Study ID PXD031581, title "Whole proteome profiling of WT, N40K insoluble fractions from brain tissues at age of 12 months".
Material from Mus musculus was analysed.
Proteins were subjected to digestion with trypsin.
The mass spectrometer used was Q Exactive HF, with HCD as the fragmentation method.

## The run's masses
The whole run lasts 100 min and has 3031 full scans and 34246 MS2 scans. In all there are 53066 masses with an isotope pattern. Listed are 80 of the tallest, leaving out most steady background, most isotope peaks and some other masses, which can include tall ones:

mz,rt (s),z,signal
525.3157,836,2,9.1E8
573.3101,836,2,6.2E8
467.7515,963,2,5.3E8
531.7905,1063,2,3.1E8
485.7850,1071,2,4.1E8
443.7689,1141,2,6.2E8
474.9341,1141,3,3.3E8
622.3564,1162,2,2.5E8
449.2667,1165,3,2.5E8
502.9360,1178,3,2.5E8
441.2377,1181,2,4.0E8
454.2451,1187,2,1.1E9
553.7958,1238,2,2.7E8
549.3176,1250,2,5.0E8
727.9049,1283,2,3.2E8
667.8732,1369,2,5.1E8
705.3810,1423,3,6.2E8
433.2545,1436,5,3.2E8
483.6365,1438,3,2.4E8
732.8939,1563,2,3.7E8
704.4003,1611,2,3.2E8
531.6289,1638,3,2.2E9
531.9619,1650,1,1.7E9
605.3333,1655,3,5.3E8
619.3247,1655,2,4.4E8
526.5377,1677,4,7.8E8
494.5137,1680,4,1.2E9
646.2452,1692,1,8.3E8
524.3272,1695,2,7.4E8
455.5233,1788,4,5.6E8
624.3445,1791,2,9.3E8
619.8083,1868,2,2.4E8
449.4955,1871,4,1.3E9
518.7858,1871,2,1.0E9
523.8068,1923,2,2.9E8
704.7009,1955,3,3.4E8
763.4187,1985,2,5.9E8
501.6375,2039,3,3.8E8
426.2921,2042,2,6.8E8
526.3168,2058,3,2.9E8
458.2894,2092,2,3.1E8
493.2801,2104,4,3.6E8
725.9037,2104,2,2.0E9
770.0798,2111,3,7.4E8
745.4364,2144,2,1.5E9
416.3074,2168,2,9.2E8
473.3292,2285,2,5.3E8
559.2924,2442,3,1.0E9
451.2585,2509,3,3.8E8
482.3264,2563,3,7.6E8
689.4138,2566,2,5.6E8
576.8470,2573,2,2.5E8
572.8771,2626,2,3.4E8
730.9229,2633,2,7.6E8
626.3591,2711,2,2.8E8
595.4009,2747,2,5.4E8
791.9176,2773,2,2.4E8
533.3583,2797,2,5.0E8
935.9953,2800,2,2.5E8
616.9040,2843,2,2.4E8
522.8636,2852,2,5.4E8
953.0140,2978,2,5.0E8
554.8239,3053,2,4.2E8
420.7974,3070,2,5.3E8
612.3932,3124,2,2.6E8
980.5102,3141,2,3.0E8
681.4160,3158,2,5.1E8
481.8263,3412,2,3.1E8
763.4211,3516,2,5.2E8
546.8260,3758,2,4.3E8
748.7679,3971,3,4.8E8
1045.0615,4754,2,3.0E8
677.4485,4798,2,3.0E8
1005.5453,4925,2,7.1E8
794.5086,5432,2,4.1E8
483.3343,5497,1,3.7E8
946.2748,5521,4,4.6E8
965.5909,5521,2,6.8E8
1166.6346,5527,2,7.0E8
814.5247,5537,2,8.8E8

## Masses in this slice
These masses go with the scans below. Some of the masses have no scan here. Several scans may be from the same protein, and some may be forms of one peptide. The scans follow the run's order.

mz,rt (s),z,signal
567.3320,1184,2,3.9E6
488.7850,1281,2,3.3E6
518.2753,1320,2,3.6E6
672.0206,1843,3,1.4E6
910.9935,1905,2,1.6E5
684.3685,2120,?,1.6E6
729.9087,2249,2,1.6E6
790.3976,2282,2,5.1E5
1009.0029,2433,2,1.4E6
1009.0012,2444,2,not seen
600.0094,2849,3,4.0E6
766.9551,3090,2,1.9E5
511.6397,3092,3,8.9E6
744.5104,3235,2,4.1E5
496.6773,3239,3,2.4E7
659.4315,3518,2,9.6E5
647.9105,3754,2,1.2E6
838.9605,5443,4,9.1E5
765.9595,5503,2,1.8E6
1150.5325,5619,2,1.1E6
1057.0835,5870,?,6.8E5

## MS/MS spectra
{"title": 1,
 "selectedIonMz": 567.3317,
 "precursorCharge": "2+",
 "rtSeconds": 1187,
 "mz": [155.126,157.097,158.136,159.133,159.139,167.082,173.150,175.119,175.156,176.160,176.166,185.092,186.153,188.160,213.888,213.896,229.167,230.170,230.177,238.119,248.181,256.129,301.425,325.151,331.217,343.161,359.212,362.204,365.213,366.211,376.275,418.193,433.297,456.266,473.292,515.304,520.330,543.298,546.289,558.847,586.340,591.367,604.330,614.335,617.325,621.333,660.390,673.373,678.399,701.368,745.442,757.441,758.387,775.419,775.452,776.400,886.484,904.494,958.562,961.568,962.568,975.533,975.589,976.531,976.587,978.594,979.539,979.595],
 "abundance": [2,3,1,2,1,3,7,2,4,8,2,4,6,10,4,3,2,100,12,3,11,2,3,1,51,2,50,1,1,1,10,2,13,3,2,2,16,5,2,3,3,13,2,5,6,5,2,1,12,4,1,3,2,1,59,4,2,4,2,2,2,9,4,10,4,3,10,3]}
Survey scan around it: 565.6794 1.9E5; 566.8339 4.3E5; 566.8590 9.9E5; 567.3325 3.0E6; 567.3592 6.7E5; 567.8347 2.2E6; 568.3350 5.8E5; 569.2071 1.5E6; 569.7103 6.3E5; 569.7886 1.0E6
Sequence: [TMT6plex]-EPSASGK[TMT6plex] (0.99)
From: A-type potassium channel modulatory protein DPP6 (Dpp6, Q80VM5)
Assignments: whole tag at 230.170, y6 at 775.452, a1 at 331.217, b1 at 359.212, y3 at 520.330, y4 at 591.367, y2 at 433.297, y5 at 678.399, y1 at 376.275, b3 at 543.298, b4 at 614.335, PS internal at 185.092, b5 at 701.368, a4 at 586.340, PS-H2O internal at 167.082, PS-CO internal at 157.097, y6-H2O at 757.441, PSA-H2O internal at 238.119, b2 at 456.266, PSA internal at 256.129, a3 at 515.304, PSAS internal at 343.161, y5-H2O at 660.390, b6 at 758.387, a5 at 673.373

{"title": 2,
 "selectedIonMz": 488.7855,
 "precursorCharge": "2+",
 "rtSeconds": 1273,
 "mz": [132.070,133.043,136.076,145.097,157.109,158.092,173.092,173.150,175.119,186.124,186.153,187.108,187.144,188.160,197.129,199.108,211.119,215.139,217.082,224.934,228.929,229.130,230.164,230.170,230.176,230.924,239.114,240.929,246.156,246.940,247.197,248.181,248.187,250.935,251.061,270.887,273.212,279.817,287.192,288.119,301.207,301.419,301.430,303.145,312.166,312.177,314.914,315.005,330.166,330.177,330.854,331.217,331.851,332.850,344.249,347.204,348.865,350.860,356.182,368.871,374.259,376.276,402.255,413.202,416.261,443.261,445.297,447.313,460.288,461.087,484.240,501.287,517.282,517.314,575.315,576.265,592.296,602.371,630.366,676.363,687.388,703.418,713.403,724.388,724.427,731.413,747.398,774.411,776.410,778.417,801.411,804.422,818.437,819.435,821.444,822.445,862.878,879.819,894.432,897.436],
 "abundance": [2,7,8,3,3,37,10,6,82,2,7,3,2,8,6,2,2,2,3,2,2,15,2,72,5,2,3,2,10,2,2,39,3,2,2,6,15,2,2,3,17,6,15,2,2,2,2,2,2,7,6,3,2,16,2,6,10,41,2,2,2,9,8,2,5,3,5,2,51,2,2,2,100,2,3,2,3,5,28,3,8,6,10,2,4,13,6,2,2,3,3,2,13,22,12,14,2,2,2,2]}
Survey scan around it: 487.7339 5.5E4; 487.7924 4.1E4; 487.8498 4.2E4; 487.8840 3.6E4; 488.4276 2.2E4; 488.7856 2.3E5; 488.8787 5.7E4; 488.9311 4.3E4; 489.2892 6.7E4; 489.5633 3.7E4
Sequence: [TMT6plex]-ATDLTAR (0.95)
From: Pyridoxal-dependent decarboxylase domain-containing protein 1 (Pdxdc1, Q99K01)
Assignments: b3 at 517.282, y1 at 175.119, whole tag at 230.170, y4 at 460.288, y1-NH3 at 158.092, b4 at 630.366, b1 at 301.207, y2-NH3 at 229.130, a1 at 273.212, b5 at 731.413, TA internal at 173.092, y2 at 246.156, b5-H2O at 713.403, b2 at 402.255, y3-NH3 at 330.177, y3 at 347.204, LT-H2O internal at 197.129, a5 at 703.418, a4 at 602.371, y5 at 575.315, TA-CO internal at 145.097, y4-NH3 at 443.261, y1-H2O at 157.109, TD internal at 217.082, y6 at 676.363, TDL internal at 330.166, LT-CO internal at 187.144, LT internal at 215.139, a2 at 374.259

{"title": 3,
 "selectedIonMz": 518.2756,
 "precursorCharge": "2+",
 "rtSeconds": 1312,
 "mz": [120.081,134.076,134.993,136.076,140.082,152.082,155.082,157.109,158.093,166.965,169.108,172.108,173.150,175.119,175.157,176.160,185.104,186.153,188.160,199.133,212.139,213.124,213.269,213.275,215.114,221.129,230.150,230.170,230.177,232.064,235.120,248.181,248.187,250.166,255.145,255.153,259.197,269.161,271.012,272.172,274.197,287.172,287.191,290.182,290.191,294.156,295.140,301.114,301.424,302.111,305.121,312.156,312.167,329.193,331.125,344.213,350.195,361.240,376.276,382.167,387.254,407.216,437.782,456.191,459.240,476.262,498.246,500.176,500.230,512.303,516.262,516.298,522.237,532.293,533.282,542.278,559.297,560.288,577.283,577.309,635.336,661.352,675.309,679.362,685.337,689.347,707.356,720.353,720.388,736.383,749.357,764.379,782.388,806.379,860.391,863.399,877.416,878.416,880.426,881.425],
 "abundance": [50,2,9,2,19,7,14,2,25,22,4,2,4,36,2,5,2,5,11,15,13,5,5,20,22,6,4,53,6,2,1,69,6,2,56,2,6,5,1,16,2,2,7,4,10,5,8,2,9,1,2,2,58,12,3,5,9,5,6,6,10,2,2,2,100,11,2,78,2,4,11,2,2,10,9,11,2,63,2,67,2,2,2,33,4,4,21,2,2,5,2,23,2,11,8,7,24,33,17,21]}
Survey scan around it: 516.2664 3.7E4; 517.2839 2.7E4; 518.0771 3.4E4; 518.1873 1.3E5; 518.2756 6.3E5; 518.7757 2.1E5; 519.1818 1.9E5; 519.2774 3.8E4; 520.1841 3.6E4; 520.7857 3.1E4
Sequence: [TMT6plex]-GGDTFGPR (0.99)
From: A-kinase anchor protein 8-like (Akap8l, Q9R0L7)
Assignments: b3 at 459.240, y5 at 577.309, b4 at 560.288, y3-NH3 at 312.167, y2-NH3 at 255.145, whole tag at 230.170, Imm-F at 120.081, y1 at 175.119, a5 at 679.362, y1-NH3 at 158.093, b6 at 764.379, b5 at 707.356, y2 at 272.172, GP internal at 155.082, y3 at 329.193, b4-H2O at 542.278, y4 at 476.262, a4 at 532.293, b1 at 287.191, a1 at 259.197, b2 at 344.213, a6 at 736.383, b5-H2O at 689.347, y5-H2O at 559.297, y6-NH3 at 675.309, y7 at 749.357, y1-H2O at 157.109

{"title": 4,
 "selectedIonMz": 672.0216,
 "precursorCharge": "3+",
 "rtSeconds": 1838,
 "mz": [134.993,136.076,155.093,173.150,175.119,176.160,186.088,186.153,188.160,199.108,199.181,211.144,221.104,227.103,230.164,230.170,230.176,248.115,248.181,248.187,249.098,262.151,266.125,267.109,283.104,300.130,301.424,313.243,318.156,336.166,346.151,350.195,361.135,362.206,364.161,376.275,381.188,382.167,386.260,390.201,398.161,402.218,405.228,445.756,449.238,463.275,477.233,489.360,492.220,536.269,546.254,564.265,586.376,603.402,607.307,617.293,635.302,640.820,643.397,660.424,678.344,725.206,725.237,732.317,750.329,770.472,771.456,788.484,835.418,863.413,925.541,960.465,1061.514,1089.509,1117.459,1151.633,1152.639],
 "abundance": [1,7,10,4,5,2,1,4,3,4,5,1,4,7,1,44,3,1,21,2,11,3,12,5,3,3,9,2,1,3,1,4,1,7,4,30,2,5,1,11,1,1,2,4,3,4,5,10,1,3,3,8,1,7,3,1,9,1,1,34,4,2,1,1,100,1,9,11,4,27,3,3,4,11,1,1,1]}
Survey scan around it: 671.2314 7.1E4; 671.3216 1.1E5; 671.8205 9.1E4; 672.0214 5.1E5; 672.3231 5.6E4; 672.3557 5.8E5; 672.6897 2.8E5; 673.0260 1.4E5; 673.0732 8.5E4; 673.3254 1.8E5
Sequence: [TMT6plex]-C[Carbamidomethyl]SSADLPEHQGNLK[TMT6plex] (0.99)
From: Disabled homolog 2-interacting protein (Dab2ip, Q3UHC7)
Assignments: b5 at 750.329, whole tag at 230.170, y4 at 660.424, y1 at 376.275, b6 at 863.413, HQ internal at 266.125, b1 at 390.201, y5 at 788.484, EH-H2O internal at 249.098, b8 at 1089.509, y2 at 489.360, y5-NH3 at 771.456, b4 at 635.302, b3 at 564.265, a1 at 362.206, y3 at 603.402, PE internal at 227.103, EH internal at 267.109, b2 at 477.233, PE-CO internal at 199.108, a8 at 1061.514, PEH internal at 364.161, a6 at 835.418, y6 2+ at 463.275, b3-H2O at 546.254, a2 at 449.238, QGN internal at 300.130, a3 at 536.269, y6 at 925.541, b7 at 960.465, a4 at 607.307, PEH-H2O internal at 346.151, y3-NH3 at 586.376, PEHQ internal at 492.220, y4-NH3 at 643.397, QG internal at 186.088, LP internal at 211.144, b4-H2O at 617.293, b5-H2O at 732.317, y8 13C at 1152.639, SSAD internal at 361.135, y8 at 1151.633

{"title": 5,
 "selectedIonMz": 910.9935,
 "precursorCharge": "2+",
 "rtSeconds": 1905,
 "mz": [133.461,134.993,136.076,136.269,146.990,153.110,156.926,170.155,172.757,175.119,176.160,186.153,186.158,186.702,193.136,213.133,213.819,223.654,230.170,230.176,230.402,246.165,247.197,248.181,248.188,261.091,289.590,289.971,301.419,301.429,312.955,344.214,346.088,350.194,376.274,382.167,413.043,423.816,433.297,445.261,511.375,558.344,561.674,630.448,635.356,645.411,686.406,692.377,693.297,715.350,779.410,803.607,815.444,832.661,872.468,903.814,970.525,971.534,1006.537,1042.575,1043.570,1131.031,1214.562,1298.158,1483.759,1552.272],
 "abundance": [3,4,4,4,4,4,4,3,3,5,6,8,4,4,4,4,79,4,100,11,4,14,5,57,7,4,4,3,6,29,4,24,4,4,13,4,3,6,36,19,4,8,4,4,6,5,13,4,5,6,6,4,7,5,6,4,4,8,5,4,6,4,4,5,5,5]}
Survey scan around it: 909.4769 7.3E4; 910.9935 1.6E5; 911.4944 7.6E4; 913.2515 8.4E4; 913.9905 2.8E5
Sequence: [TMT6plex]-NTLQEGVASGSDGK[TMT6plex] (0.99)
From: Leucine-rich repeat serine/threonine-protein kinase 2 (Lrrk2, Q5S006)
Assignments: whole tag at 230.170, y2 at 433.297, b1 at 344.214, b2 at 445.261, y1 at 376.274, b4 at 686.406, b3 at 558.344, b7 at 971.534, b5 at 815.444, y4 at 635.356, y6 at 779.410, b6 at 872.468, y9 at 1006.537, b8 at 1042.575, y5 at 692.377

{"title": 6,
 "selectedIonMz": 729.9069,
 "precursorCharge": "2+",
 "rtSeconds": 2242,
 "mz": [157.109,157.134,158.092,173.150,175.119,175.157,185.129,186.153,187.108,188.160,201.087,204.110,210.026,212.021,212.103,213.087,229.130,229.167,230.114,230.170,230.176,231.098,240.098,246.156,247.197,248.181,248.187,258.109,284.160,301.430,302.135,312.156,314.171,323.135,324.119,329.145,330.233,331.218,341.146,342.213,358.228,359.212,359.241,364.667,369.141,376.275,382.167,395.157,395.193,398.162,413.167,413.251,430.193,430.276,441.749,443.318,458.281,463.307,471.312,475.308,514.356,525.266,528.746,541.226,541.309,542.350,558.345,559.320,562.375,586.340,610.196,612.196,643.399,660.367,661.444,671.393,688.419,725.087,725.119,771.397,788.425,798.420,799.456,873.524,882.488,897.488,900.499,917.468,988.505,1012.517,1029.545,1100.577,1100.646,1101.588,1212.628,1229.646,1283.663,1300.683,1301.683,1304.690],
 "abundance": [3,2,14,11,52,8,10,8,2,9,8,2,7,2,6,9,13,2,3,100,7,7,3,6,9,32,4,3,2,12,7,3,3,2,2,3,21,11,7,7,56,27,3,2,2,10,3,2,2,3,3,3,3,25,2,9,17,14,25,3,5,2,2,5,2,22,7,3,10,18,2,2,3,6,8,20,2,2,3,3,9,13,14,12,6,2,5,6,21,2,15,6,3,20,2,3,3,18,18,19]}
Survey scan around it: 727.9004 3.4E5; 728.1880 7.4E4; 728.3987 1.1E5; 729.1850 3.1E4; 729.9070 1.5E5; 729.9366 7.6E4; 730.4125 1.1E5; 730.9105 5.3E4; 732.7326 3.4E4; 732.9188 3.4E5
Sequence: [TMT6plex]-QLAEQTEALAR (0.90)
From: E3 ubiquitin-protein ligase TRIM35 (Trim35, Q8C006)
Assignments: whole tag at 230.170, b1 at 358.228, y1 at 175.119, b2 at 471.312, y4 at 430.276, b3 at 542.350, a1 at 330.233, y9 at 988.505, b4 at 671.393, y10 at 1101.588, b7 at 1029.545, y1-NH3 at 158.092, b5 at 799.456, y2-NH3 at 229.130, LA internal at 185.129, y7 at 788.425, TE-H2O internal at 213.087, a2 at 443.318, AE internal at 201.087, y3-NH3 at 342.213, TE internal at 231.098, TEA internal at 302.135, b8 at 1100.577, QT-H2O internal at 212.103, b6-H2O at 882.488, y8 at 917.468, y2 at 246.156, y6 at 660.367, a3 at 514.356, b6 at 900.499, AEQ internal at 329.145, AEQT internal at 430.193, EQ-H2O internal at 240.098, LAE internal at 314.171, y4-NH3 at 413.251, y7-NH3 at 771.397, EQ internal at 258.109, QT internal at 230.114, y3 at 359.241, a4 at 643.399, y5 at 559.320, y1-H2O at 157.109, b7-NH3 at 1012.517, LA-CO internal at 157.134, y5-H2O at 541.309

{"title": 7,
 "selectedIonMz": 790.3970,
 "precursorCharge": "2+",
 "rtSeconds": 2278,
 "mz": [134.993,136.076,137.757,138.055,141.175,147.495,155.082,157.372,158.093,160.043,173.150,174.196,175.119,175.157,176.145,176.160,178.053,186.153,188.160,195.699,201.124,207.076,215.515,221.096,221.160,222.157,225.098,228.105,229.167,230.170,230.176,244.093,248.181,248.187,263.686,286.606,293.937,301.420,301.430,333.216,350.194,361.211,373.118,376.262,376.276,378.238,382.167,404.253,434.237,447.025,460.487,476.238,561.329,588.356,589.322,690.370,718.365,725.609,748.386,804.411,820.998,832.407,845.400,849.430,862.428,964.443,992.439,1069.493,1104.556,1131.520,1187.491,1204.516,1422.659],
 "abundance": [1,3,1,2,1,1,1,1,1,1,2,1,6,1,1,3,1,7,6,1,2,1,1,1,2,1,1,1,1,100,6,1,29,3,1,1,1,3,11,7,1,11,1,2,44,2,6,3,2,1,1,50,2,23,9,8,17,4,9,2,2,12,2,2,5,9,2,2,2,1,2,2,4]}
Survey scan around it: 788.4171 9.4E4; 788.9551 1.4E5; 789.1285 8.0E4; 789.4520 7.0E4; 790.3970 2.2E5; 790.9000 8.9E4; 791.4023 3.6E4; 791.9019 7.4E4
Sequence: [TMT6plex]-MDLENC[Carbamidomethyl]PDK[TMT6plex] (0.99)
From: LIM and calponin homology domains-containing protein 1 (Limch1, Q3UH68)
Assignments: whole tag at 230.170, b2 at 476.238, y1 at 376.276, y3 at 588.356, b4 at 718.365, b5 at 832.407, b1 at 361.211, y4 at 748.386, a6 at 964.443, b3 at 589.322, a4 at 690.370, a1 at 333.216, y5 at 862.428, b8 at 1204.516, y7 at 1104.556, a3 at 561.329, y5-NH3 at 845.400, a5 at 804.411, b8-NH3 at 1187.491, b6 at 992.439, EN internal at 244.093, C[Carbamidomethyl]PD internal at 373.118

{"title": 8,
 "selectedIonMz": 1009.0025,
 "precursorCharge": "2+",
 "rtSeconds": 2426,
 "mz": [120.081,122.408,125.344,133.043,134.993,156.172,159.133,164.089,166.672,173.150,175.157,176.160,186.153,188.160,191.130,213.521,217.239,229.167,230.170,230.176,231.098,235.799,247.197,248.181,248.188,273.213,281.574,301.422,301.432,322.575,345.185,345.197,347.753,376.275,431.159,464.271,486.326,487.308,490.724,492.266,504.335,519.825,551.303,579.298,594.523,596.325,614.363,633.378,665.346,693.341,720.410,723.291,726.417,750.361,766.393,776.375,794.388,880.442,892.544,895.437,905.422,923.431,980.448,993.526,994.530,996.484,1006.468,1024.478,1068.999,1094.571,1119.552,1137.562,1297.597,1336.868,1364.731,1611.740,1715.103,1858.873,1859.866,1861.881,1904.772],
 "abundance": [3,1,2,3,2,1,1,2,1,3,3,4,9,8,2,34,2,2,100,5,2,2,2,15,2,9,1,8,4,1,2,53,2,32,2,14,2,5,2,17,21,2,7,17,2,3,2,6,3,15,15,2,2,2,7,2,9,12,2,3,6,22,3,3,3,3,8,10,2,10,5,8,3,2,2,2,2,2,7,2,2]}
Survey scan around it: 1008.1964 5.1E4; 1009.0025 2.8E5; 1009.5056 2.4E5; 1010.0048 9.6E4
Sequence: [TMT6plex]-DFSNTETLC[Carbamidomethyl]SEQK[TMT6plex] (0.99)
From: Ubiquitin carboxyl-terminal hydrolase 46 (Usp46, P62069)
Assignments: whole tag at 230.170, b1 at 345.197, y1 at 376.275, b6 at 923.431, y2 at 504.335, b2 at 492.266, b3 at 579.298, y4 at 720.410, b4 at 693.341, a2 at 464.271, y5 at 880.442, b7 at 1024.478, y7 at 1094.571, b5 at 794.388, b7-H2O at 1006.468, b8 at 1137.562, a5 at 766.393, a3 at 551.303, b6-H2O at 905.422, y3 at 633.378, b8-H2O at 1119.552, y2-NH3 at 487.308, b9 at 1297.597, Imm-F at 120.081, a6 at 895.437, Imm-C(cam) at 133.043, a4 at 665.346, y6 13C at 994.530, a7 at 996.484, y6 at 993.526, TE internal at 231.098, y2-H2O at 486.326, b5-H2O at 776.375

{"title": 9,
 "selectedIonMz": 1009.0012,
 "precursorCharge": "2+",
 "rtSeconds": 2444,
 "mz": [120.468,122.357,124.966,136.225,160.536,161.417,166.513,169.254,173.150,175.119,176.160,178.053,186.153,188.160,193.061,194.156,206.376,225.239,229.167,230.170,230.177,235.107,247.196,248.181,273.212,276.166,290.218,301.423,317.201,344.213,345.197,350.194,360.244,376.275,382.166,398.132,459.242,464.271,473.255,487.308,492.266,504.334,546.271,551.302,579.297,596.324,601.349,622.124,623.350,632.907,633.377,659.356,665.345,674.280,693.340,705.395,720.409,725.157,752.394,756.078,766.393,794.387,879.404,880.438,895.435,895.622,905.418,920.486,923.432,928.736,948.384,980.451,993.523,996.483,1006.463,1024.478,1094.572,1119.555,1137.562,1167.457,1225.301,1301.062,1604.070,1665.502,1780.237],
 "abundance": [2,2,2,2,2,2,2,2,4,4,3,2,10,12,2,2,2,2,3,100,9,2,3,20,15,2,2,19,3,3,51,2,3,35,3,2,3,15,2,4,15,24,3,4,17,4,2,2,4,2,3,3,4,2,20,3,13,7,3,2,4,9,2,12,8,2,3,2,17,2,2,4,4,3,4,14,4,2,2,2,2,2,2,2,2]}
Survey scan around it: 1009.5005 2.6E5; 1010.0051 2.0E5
Same precursor as scan 8 and at about the same time. The peaks in common include scan 8's b8, y1, y2, y3, y4, y5, y6 and y7.
Sequence: [TMT6plex]-DFSNTETLC[Carbamidomethyl]SEQK[TMT6plex] (0.99)
From: Ubiquitin carboxyl-terminal hydrolase 46 (Usp46, P62069)
Assignments: whole tag at 230.170, b1 at 345.197, y1 at 376.275, y2 at 504.334, b4 at 693.340, b3 at 579.297, b6 at 923.432, a2 at 464.271, b2 at 492.266, b7 at 1024.478, y4 at 720.409, y5 at 880.438, b5 at 794.387, a6 at 895.435, a5 at 766.393, y2-NH3 at 487.308, a4 at 665.345, a3 at 551.302, y7 at 1094.572, b7-H2O at 1006.463, y6 at 993.523, b6-H2O at 905.418, a7 at 996.483, y3 at 633.377, a1 at 317.201, b8-H2O at 1119.555, b8 at 1137.562, FS internal at 235.107

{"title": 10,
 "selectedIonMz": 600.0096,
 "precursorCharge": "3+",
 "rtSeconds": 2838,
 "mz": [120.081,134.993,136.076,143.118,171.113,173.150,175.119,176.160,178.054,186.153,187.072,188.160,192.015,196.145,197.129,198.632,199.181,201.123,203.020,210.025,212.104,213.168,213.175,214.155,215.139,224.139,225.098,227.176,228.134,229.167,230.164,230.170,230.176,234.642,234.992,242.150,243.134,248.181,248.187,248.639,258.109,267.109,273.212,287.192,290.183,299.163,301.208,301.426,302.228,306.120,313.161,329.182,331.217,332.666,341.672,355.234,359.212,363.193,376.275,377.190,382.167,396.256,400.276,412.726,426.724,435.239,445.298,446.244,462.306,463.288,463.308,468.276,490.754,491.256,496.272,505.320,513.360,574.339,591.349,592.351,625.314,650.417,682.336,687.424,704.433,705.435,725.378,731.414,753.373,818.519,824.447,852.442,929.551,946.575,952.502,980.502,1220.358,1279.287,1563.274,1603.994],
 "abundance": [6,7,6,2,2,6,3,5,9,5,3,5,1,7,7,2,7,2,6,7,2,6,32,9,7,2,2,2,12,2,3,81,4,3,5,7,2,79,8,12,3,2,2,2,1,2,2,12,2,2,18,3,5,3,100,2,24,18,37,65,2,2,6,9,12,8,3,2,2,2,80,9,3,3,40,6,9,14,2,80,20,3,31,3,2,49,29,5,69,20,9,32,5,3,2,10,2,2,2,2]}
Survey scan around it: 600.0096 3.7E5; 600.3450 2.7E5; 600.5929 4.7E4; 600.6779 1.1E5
Sequence: [TMT6plex]-EHEGAVQLLESK[TMT6plex] (0.99)
From: RIMS-binding protein 2 (Rimbp2, A0A571BDA2)
Assignments: b4 2+ at 341.672, whole tag at 230.170, y3 at 592.351, y2 at 463.308, b5 at 753.373, b5 2+ at 377.190, y4 at 705.435, b2 at 496.272, y1 at 376.275, b6 at 852.442, b4 at 682.336, a5 at 725.378, b1 at 359.212, b3 at 625.314, y5 at 818.519, b3 2+ at 313.161, y3-H2O at 574.339, b6 2+ at 426.724, b2 2+ at 248.639, VQ internal at 228.134, b7 at 980.502, a6 at 824.447, QL-CO internal at 214.155, a2 at 468.276, LL-CO internal at 199.181, QL internal at 242.150, LE-CO internal at 215.139, y6-NH3 at 929.551, a1 at 331.217, b7 2+ 13C at 491.256, y6 at 946.575, EG internal at 187.072, EGA internal at 258.109, b7 2+ at 490.754, b4-H2O 2+ at 332.666, y2-H2O at 445.298, y4-H2O at 687.424, a7 at 952.502, HE internal at 267.109, LL internal at 227.176, LE internal at 243.134, AV internal at 171.113, AV-CO internal at 143.118, QLL internal at 355.234

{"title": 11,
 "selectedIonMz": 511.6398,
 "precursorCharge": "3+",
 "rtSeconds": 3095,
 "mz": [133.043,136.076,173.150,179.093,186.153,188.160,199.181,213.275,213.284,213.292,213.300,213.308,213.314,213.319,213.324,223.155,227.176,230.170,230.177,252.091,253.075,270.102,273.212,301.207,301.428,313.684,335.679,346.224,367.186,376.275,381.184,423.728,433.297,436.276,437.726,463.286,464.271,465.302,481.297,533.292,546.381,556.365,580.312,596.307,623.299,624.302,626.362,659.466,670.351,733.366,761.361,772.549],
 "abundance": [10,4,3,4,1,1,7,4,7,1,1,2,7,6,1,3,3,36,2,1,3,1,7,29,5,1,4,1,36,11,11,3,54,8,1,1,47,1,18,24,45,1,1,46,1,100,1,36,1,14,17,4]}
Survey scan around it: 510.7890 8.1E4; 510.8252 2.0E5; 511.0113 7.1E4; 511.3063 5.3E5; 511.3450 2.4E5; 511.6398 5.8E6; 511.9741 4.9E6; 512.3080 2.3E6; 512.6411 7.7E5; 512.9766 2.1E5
Sequence: [TMT6plex]-AYC[Carbamidomethyl]HILLGK[TMT6plex] (0.99)
From: Protein SGT1 homolog (Sugt1, Q9CX34)
Assignments: b3 at 624.302, y2 at 433.297, b2 at 464.271, a3 at 596.307, y3 at 546.381, y4 at 659.466, whole tag at 230.170, b1 at 301.207, b4 at 761.361, a4 at 733.366, y1 at 376.275, b4 2+ at 381.184, Imm-C(cam) at 133.043, a2 at 436.276, IL-CO internal at 199.181, a1 at 273.212, y5 at 772.549, Imm-Y at 136.076, IL internal at 227.176, b5 2+ at 437.726

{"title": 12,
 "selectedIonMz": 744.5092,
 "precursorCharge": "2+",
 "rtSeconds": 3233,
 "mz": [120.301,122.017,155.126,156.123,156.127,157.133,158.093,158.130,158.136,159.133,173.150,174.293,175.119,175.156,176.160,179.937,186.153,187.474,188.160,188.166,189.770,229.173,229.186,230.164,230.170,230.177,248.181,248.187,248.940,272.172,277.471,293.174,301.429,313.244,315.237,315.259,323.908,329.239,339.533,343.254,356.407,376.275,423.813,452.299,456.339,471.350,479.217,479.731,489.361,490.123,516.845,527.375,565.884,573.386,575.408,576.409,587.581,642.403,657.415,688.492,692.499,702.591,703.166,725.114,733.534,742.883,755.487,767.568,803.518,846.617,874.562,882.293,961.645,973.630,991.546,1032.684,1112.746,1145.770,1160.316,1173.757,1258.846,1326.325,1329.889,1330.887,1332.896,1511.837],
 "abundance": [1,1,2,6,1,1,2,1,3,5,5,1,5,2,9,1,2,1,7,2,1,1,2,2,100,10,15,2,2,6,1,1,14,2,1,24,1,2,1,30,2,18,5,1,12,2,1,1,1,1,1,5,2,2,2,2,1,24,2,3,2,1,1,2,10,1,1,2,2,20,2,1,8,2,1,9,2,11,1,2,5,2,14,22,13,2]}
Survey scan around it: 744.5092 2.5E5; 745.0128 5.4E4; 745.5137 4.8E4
Sequence: [TMT6plex]-IIADIK[TMT6plex]K[TMT6plex] (0.99)
From: Charged multivesicular body protein 2a (Chmp2a, Q9DB34)
Assignments: whole tag at 230.170, b1 at 343.254, a1 at 315.259, b4 at 642.403, y3 at 846.617, y1 at 376.275, b2 at 456.339, y6 at 1145.770, y2 at 733.534, y5 at 1032.684, y4 at 961.645, b3 at 527.375, b6 at 1112.746, y6 2+ at 573.386, ADIK[TMT6plex] internal at 657.415, y5 2+ at 516.845, b5 at 755.487

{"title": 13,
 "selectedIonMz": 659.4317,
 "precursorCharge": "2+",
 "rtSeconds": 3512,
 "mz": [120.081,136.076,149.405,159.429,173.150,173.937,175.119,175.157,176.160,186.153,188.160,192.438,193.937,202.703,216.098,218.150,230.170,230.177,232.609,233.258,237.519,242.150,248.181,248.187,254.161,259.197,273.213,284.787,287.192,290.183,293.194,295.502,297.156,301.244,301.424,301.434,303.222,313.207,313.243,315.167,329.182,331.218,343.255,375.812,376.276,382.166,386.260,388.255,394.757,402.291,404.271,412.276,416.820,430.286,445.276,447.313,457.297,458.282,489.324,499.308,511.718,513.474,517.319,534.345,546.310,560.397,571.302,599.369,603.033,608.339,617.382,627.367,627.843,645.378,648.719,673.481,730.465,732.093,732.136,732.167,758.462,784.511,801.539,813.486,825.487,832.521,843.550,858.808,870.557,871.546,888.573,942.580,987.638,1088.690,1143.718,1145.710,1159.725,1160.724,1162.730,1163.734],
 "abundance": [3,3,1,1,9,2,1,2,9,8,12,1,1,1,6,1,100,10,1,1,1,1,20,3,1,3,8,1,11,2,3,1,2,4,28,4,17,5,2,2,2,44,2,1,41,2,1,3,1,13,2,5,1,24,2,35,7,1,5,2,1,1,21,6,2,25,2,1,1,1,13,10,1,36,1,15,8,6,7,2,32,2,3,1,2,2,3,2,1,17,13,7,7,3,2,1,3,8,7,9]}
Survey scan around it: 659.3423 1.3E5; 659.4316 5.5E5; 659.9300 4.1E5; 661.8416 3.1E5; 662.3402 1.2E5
Sequence: [TMT6plex]-TVSQLLAK[TMT6plex] (0.99)
From: Semaphorin-4D (Sema4d, O09126)
Assignments: whole tag at 230.170, b1 at 331.218, y1 at 376.276, b4 at 645.378, y2 at 447.313, b5 at 758.462, y3 at 560.397, b2 at 430.286, b3 at 517.319, b6 at 871.546, a1 at 303.222, y4 at 673.481, a4 at 617.382, a2 at 402.291, y6 at 888.573, b4-H2O at 627.367, a5 at 730.465, y7 at 987.638, b7 at 942.580, SQ internal at 216.098, a3 at 489.324, b2-H2O at 412.276, a6 at 843.550, y5 at 801.539, VSQ internal at 315.167, b3-H2O at 499.308, y5-NH3 at 784.511, SQL internal at 329.182, VSQ-H2O internal at 297.156, y6-H2O at 870.557, QL internal at 242.150

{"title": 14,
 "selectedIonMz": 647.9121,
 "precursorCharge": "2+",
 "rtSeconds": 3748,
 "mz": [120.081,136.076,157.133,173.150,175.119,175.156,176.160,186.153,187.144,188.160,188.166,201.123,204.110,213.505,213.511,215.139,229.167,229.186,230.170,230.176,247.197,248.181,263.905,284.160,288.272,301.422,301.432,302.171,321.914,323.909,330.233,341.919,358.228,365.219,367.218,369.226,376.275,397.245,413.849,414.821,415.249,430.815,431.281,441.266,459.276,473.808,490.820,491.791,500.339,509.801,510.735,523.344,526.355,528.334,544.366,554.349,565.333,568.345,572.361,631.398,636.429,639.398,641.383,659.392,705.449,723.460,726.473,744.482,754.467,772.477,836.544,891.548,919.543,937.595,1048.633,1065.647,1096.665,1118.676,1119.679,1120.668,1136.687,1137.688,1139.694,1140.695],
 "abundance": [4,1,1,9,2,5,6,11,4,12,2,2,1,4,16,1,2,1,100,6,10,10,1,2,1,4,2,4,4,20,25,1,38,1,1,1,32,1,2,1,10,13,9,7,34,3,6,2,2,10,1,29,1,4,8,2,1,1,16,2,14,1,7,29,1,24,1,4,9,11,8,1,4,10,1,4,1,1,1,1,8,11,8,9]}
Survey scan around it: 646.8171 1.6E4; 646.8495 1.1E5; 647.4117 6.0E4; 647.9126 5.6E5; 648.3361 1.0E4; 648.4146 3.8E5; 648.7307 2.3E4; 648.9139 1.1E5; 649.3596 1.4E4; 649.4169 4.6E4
Sequence: [TMT6plex]-QTISLFK[TMT6plex] (0.99)
From: E3 ubiquitin-protein ligase CBL (Cbl, P22682)
Assignments: whole tag at 230.170, b1 at 358.228, b2 at 459.276, y1 at 376.275, y2 at 523.344, b4 at 659.392, a1 at 330.233, y4 at 723.460, b3 at 572.361, y3 at 636.429, b5 at 772.477, y6 at 937.595, a2 at 431.281, b5-H2O at 754.467, a3 at 544.366, y5 at 836.544, b2-H2O at 441.266, b4-H2O at 641.383, b6 at 919.543, a5 at 744.482, Imm-F at 120.081, TI-CO internal at 187.144, TIS internal at 302.171, b3-H2O at 554.349, TIS-H2O internal at 284.160, a4 at 631.398, IS internal at 201.123, y4-H2O at 705.449, TI internal at 215.139, a6 at 891.548, prec-NH3 2+ at 639.398

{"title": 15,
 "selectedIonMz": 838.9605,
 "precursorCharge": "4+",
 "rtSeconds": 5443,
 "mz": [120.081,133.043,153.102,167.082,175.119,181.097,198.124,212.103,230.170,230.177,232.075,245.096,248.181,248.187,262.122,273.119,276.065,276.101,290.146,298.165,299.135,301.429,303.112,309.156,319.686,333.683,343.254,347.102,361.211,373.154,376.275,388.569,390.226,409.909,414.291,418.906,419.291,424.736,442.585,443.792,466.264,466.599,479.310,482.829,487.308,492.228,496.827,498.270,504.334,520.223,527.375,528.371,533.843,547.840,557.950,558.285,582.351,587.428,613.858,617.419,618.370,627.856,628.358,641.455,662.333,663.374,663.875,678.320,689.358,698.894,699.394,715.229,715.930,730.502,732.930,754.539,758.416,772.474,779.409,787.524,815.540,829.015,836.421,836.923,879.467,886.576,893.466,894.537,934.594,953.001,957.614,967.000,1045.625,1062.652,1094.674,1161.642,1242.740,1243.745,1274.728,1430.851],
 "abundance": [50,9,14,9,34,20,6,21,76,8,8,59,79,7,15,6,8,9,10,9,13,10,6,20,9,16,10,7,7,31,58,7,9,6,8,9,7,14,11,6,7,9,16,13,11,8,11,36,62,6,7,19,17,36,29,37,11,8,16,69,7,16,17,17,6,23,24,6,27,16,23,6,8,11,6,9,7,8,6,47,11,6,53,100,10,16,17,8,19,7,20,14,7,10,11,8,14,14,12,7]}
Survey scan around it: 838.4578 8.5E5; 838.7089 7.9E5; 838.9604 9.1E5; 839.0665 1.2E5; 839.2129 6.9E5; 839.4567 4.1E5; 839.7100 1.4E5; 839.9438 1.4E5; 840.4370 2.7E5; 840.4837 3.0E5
Sequence: [TMT6plex]-K[TMT6plex]VEAAHC[Carbamidomethyl]AAC[Carbamidomethyl]DLFIPM[Oxidation]QFGIIQK[TMT6plex] selected as M+2 (0.80); else [TMT6plex]-K[TMT6plex]VEAAHC[Carbamidomethyl]AAC[Carbamidomethyl]DLFIP[Oxidation]MQFGIIQK[TMT6plex] selected as M+2 (0.20)
From: A-kinase anchor protein 8-like (Akap8l, Q9R0L7)
Assignments (best match): b11 2+ 13C at 836.923, whole tag at 230.170, y3 at 617.419, y2 at 504.334, y1 at 376.275, b11 2+ at 836.421, Imm-F at 120.081, y5 at 787.524, b11 3+ 13C at 558.285, b6 2+ at 547.840, PM[Oxidation]Q internal at 373.154, b11 3+ at 557.950, b8 2+ 13C at 663.875, b9 2+ 13C at 699.394, b8 2+ at 663.374, b5 at 957.614, y6 at 934.594, b7 2+ 13C at 628.358, b9 2+ at 698.894, b5 2+ at 479.310, b4 at 886.576, b7 2+ at 627.856, y9-CH4SO 13C at 1243.745, y9-CH4SO at 1242.740, b3 at 815.540, y4 at 730.502, b6 at 1094.674, b8 3+ at 442.585, y2-NH3 at 487.308, y7 at 1062.652, b9 3+ 13C at 466.599, b7 3+ at 418.906, Imm-C(cam) at 133.043, b1 at 587.428, y7-NH3 at 1045.625, AC[Carbamidomethyl]D internal at 347.102, b9 3+ at 466.264, C[Carbamidomethyl]AA internal at 303.112, PM[Oxidation]QF internal at 520.223, b4 2+ at 443.792

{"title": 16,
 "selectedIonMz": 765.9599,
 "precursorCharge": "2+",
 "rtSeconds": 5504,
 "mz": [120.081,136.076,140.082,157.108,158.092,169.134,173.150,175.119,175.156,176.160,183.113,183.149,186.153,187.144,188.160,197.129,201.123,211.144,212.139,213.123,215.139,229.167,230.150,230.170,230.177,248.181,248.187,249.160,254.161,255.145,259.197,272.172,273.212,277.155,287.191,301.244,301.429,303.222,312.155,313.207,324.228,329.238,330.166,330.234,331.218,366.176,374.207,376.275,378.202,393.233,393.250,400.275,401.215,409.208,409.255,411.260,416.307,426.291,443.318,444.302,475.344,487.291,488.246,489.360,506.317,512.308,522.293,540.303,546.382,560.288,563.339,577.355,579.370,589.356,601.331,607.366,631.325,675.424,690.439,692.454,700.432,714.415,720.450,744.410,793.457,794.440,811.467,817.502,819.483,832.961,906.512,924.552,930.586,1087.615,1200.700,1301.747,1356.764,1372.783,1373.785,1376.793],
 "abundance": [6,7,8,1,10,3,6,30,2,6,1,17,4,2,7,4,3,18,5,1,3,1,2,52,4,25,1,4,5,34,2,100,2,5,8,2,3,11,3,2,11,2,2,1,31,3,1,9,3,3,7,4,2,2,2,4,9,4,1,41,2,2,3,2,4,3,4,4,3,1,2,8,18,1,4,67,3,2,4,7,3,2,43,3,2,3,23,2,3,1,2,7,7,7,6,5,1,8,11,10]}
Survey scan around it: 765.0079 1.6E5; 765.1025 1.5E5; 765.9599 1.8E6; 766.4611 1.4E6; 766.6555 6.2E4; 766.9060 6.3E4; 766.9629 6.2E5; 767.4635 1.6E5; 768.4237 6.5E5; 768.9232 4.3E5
Sequence: [TMT6plex]-TLYIPILSEPR (0.99)
From: LysM and putative peptidoglycan-binding domain-containing protein 1 (Lysmd1, Q9D0E3)
Assignments: y2 at 272.172, b3 at 607.366, whole tag at 230.170, b4 at 720.450, b2 at 444.302, y2-NH3 at 255.145, b1 at 331.218, y1 at 175.119, y7 at 811.467, IP internal at 211.144, a3 at 579.370, IP-CO internal at 183.149, a1 at 303.222, IPI internal at 324.228, y1-NH3 at 158.092, a2 at 416.307, y9 at 1087.615, b6 at 930.586, a4 at 692.454, y8 at 924.552, Imm-Y at 136.076, y10 at 1200.700, LY internal at 277.155, y2-H2O at 254.161, PILS internal at 411.260, PILSE internal at 540.303, b2-H2O at 426.291, LY-CO internal at 249.160, y5 at 601.331, y4 at 488.246, y7-NH3 at 794.440, LS internal at 201.123, LSE-H2O internal at 312.155, LYIP internal at 487.291, y3 at 401.215, b5 at 817.502, LSE internal at 330.166, y7-H2O at 793.457, y6 at 714.415, YIP internal at 374.207, y1-H2O at 157.108, b3-H2O at 589.356, LS-H2O internal at 183.113

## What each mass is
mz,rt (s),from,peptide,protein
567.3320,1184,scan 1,[TMT6plex]-EPSASGK[TMT6plex],Dpp6
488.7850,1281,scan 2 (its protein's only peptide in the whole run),[TMT6plex]-ATDLTAR,Pdxdc1 (rests on one peptide)
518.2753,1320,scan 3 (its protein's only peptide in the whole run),[TMT6plex]-GGDTFGPR,Akap8l (rests on one peptide)
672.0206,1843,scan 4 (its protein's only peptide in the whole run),[TMT6plex]-C[Carbamidomethyl]SSADLPEHQGNLK[TMT6plex],Dab2ip (rests on one peptide)
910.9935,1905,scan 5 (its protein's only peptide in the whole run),[TMT6plex]-NTLQEGVASGSDGK[TMT6plex],Lrrk2 (rests on one peptide)
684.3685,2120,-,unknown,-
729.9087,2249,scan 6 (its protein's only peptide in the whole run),[TMT6plex]-QLAEQTEALAR,Trim35 (rests on one peptide)
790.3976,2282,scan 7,[TMT6plex]-MDLENC[Carbamidomethyl]PDK[TMT6plex],Limch1
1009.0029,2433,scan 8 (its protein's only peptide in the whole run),[TMT6plex]-DFSNTETLC[Carbamidomethyl]SEQK[TMT6plex],Usp46 (rests on one peptide)
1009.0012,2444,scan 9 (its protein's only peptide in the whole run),[TMT6plex]-DFSNTETLC[Carbamidomethyl]SEQK[TMT6plex],Usp46 (rests on one peptide)
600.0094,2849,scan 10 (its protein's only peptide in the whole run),[TMT6plex]-EHEGAVQLLESK[TMT6plex],Rimbp2 (rests on one peptide)
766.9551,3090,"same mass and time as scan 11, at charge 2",[TMT6plex]-AYC[Carbamidomethyl]HILLGK[TMT6plex],Sugt1
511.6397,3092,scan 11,[TMT6plex]-AYC[Carbamidomethyl]HILLGK[TMT6plex],Sugt1
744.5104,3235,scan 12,[TMT6plex]-IIADIK[TMT6plex]K[TMT6plex],Chmp2a
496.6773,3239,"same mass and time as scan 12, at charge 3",[TMT6plex]-IIADIK[TMT6plex]K[TMT6plex],Chmp2a
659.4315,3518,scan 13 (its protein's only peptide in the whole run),[TMT6plex]-TVSQLLAK[TMT6plex],Sema4d (rests on one peptide)
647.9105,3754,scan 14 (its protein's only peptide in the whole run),[TMT6plex]-QTISLFK[TMT6plex],Cbl (rests on one peptide)
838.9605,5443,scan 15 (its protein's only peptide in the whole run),[TMT6plex]-K[TMT6plex]VEAAHC[Carbamidomethyl]AAC[Carbamidomethyl]DLFIPM[Oxidation]QFGIIQK[TMT6plex] selected as M+2 (site uncertain),Akap8l (rests on one peptide)
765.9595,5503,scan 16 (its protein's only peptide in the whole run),[TMT6plex]-TLYIPILSEPR,Lysmd1 (rests on one peptide)
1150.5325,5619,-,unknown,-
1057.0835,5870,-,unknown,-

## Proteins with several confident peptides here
- Scans 3 and 15: 2 peptides of A-kinase anchor protein 8-like (Akap8l, Q9R0L7). These scans cover residues 173-180 and 479-501 of its 642 residues.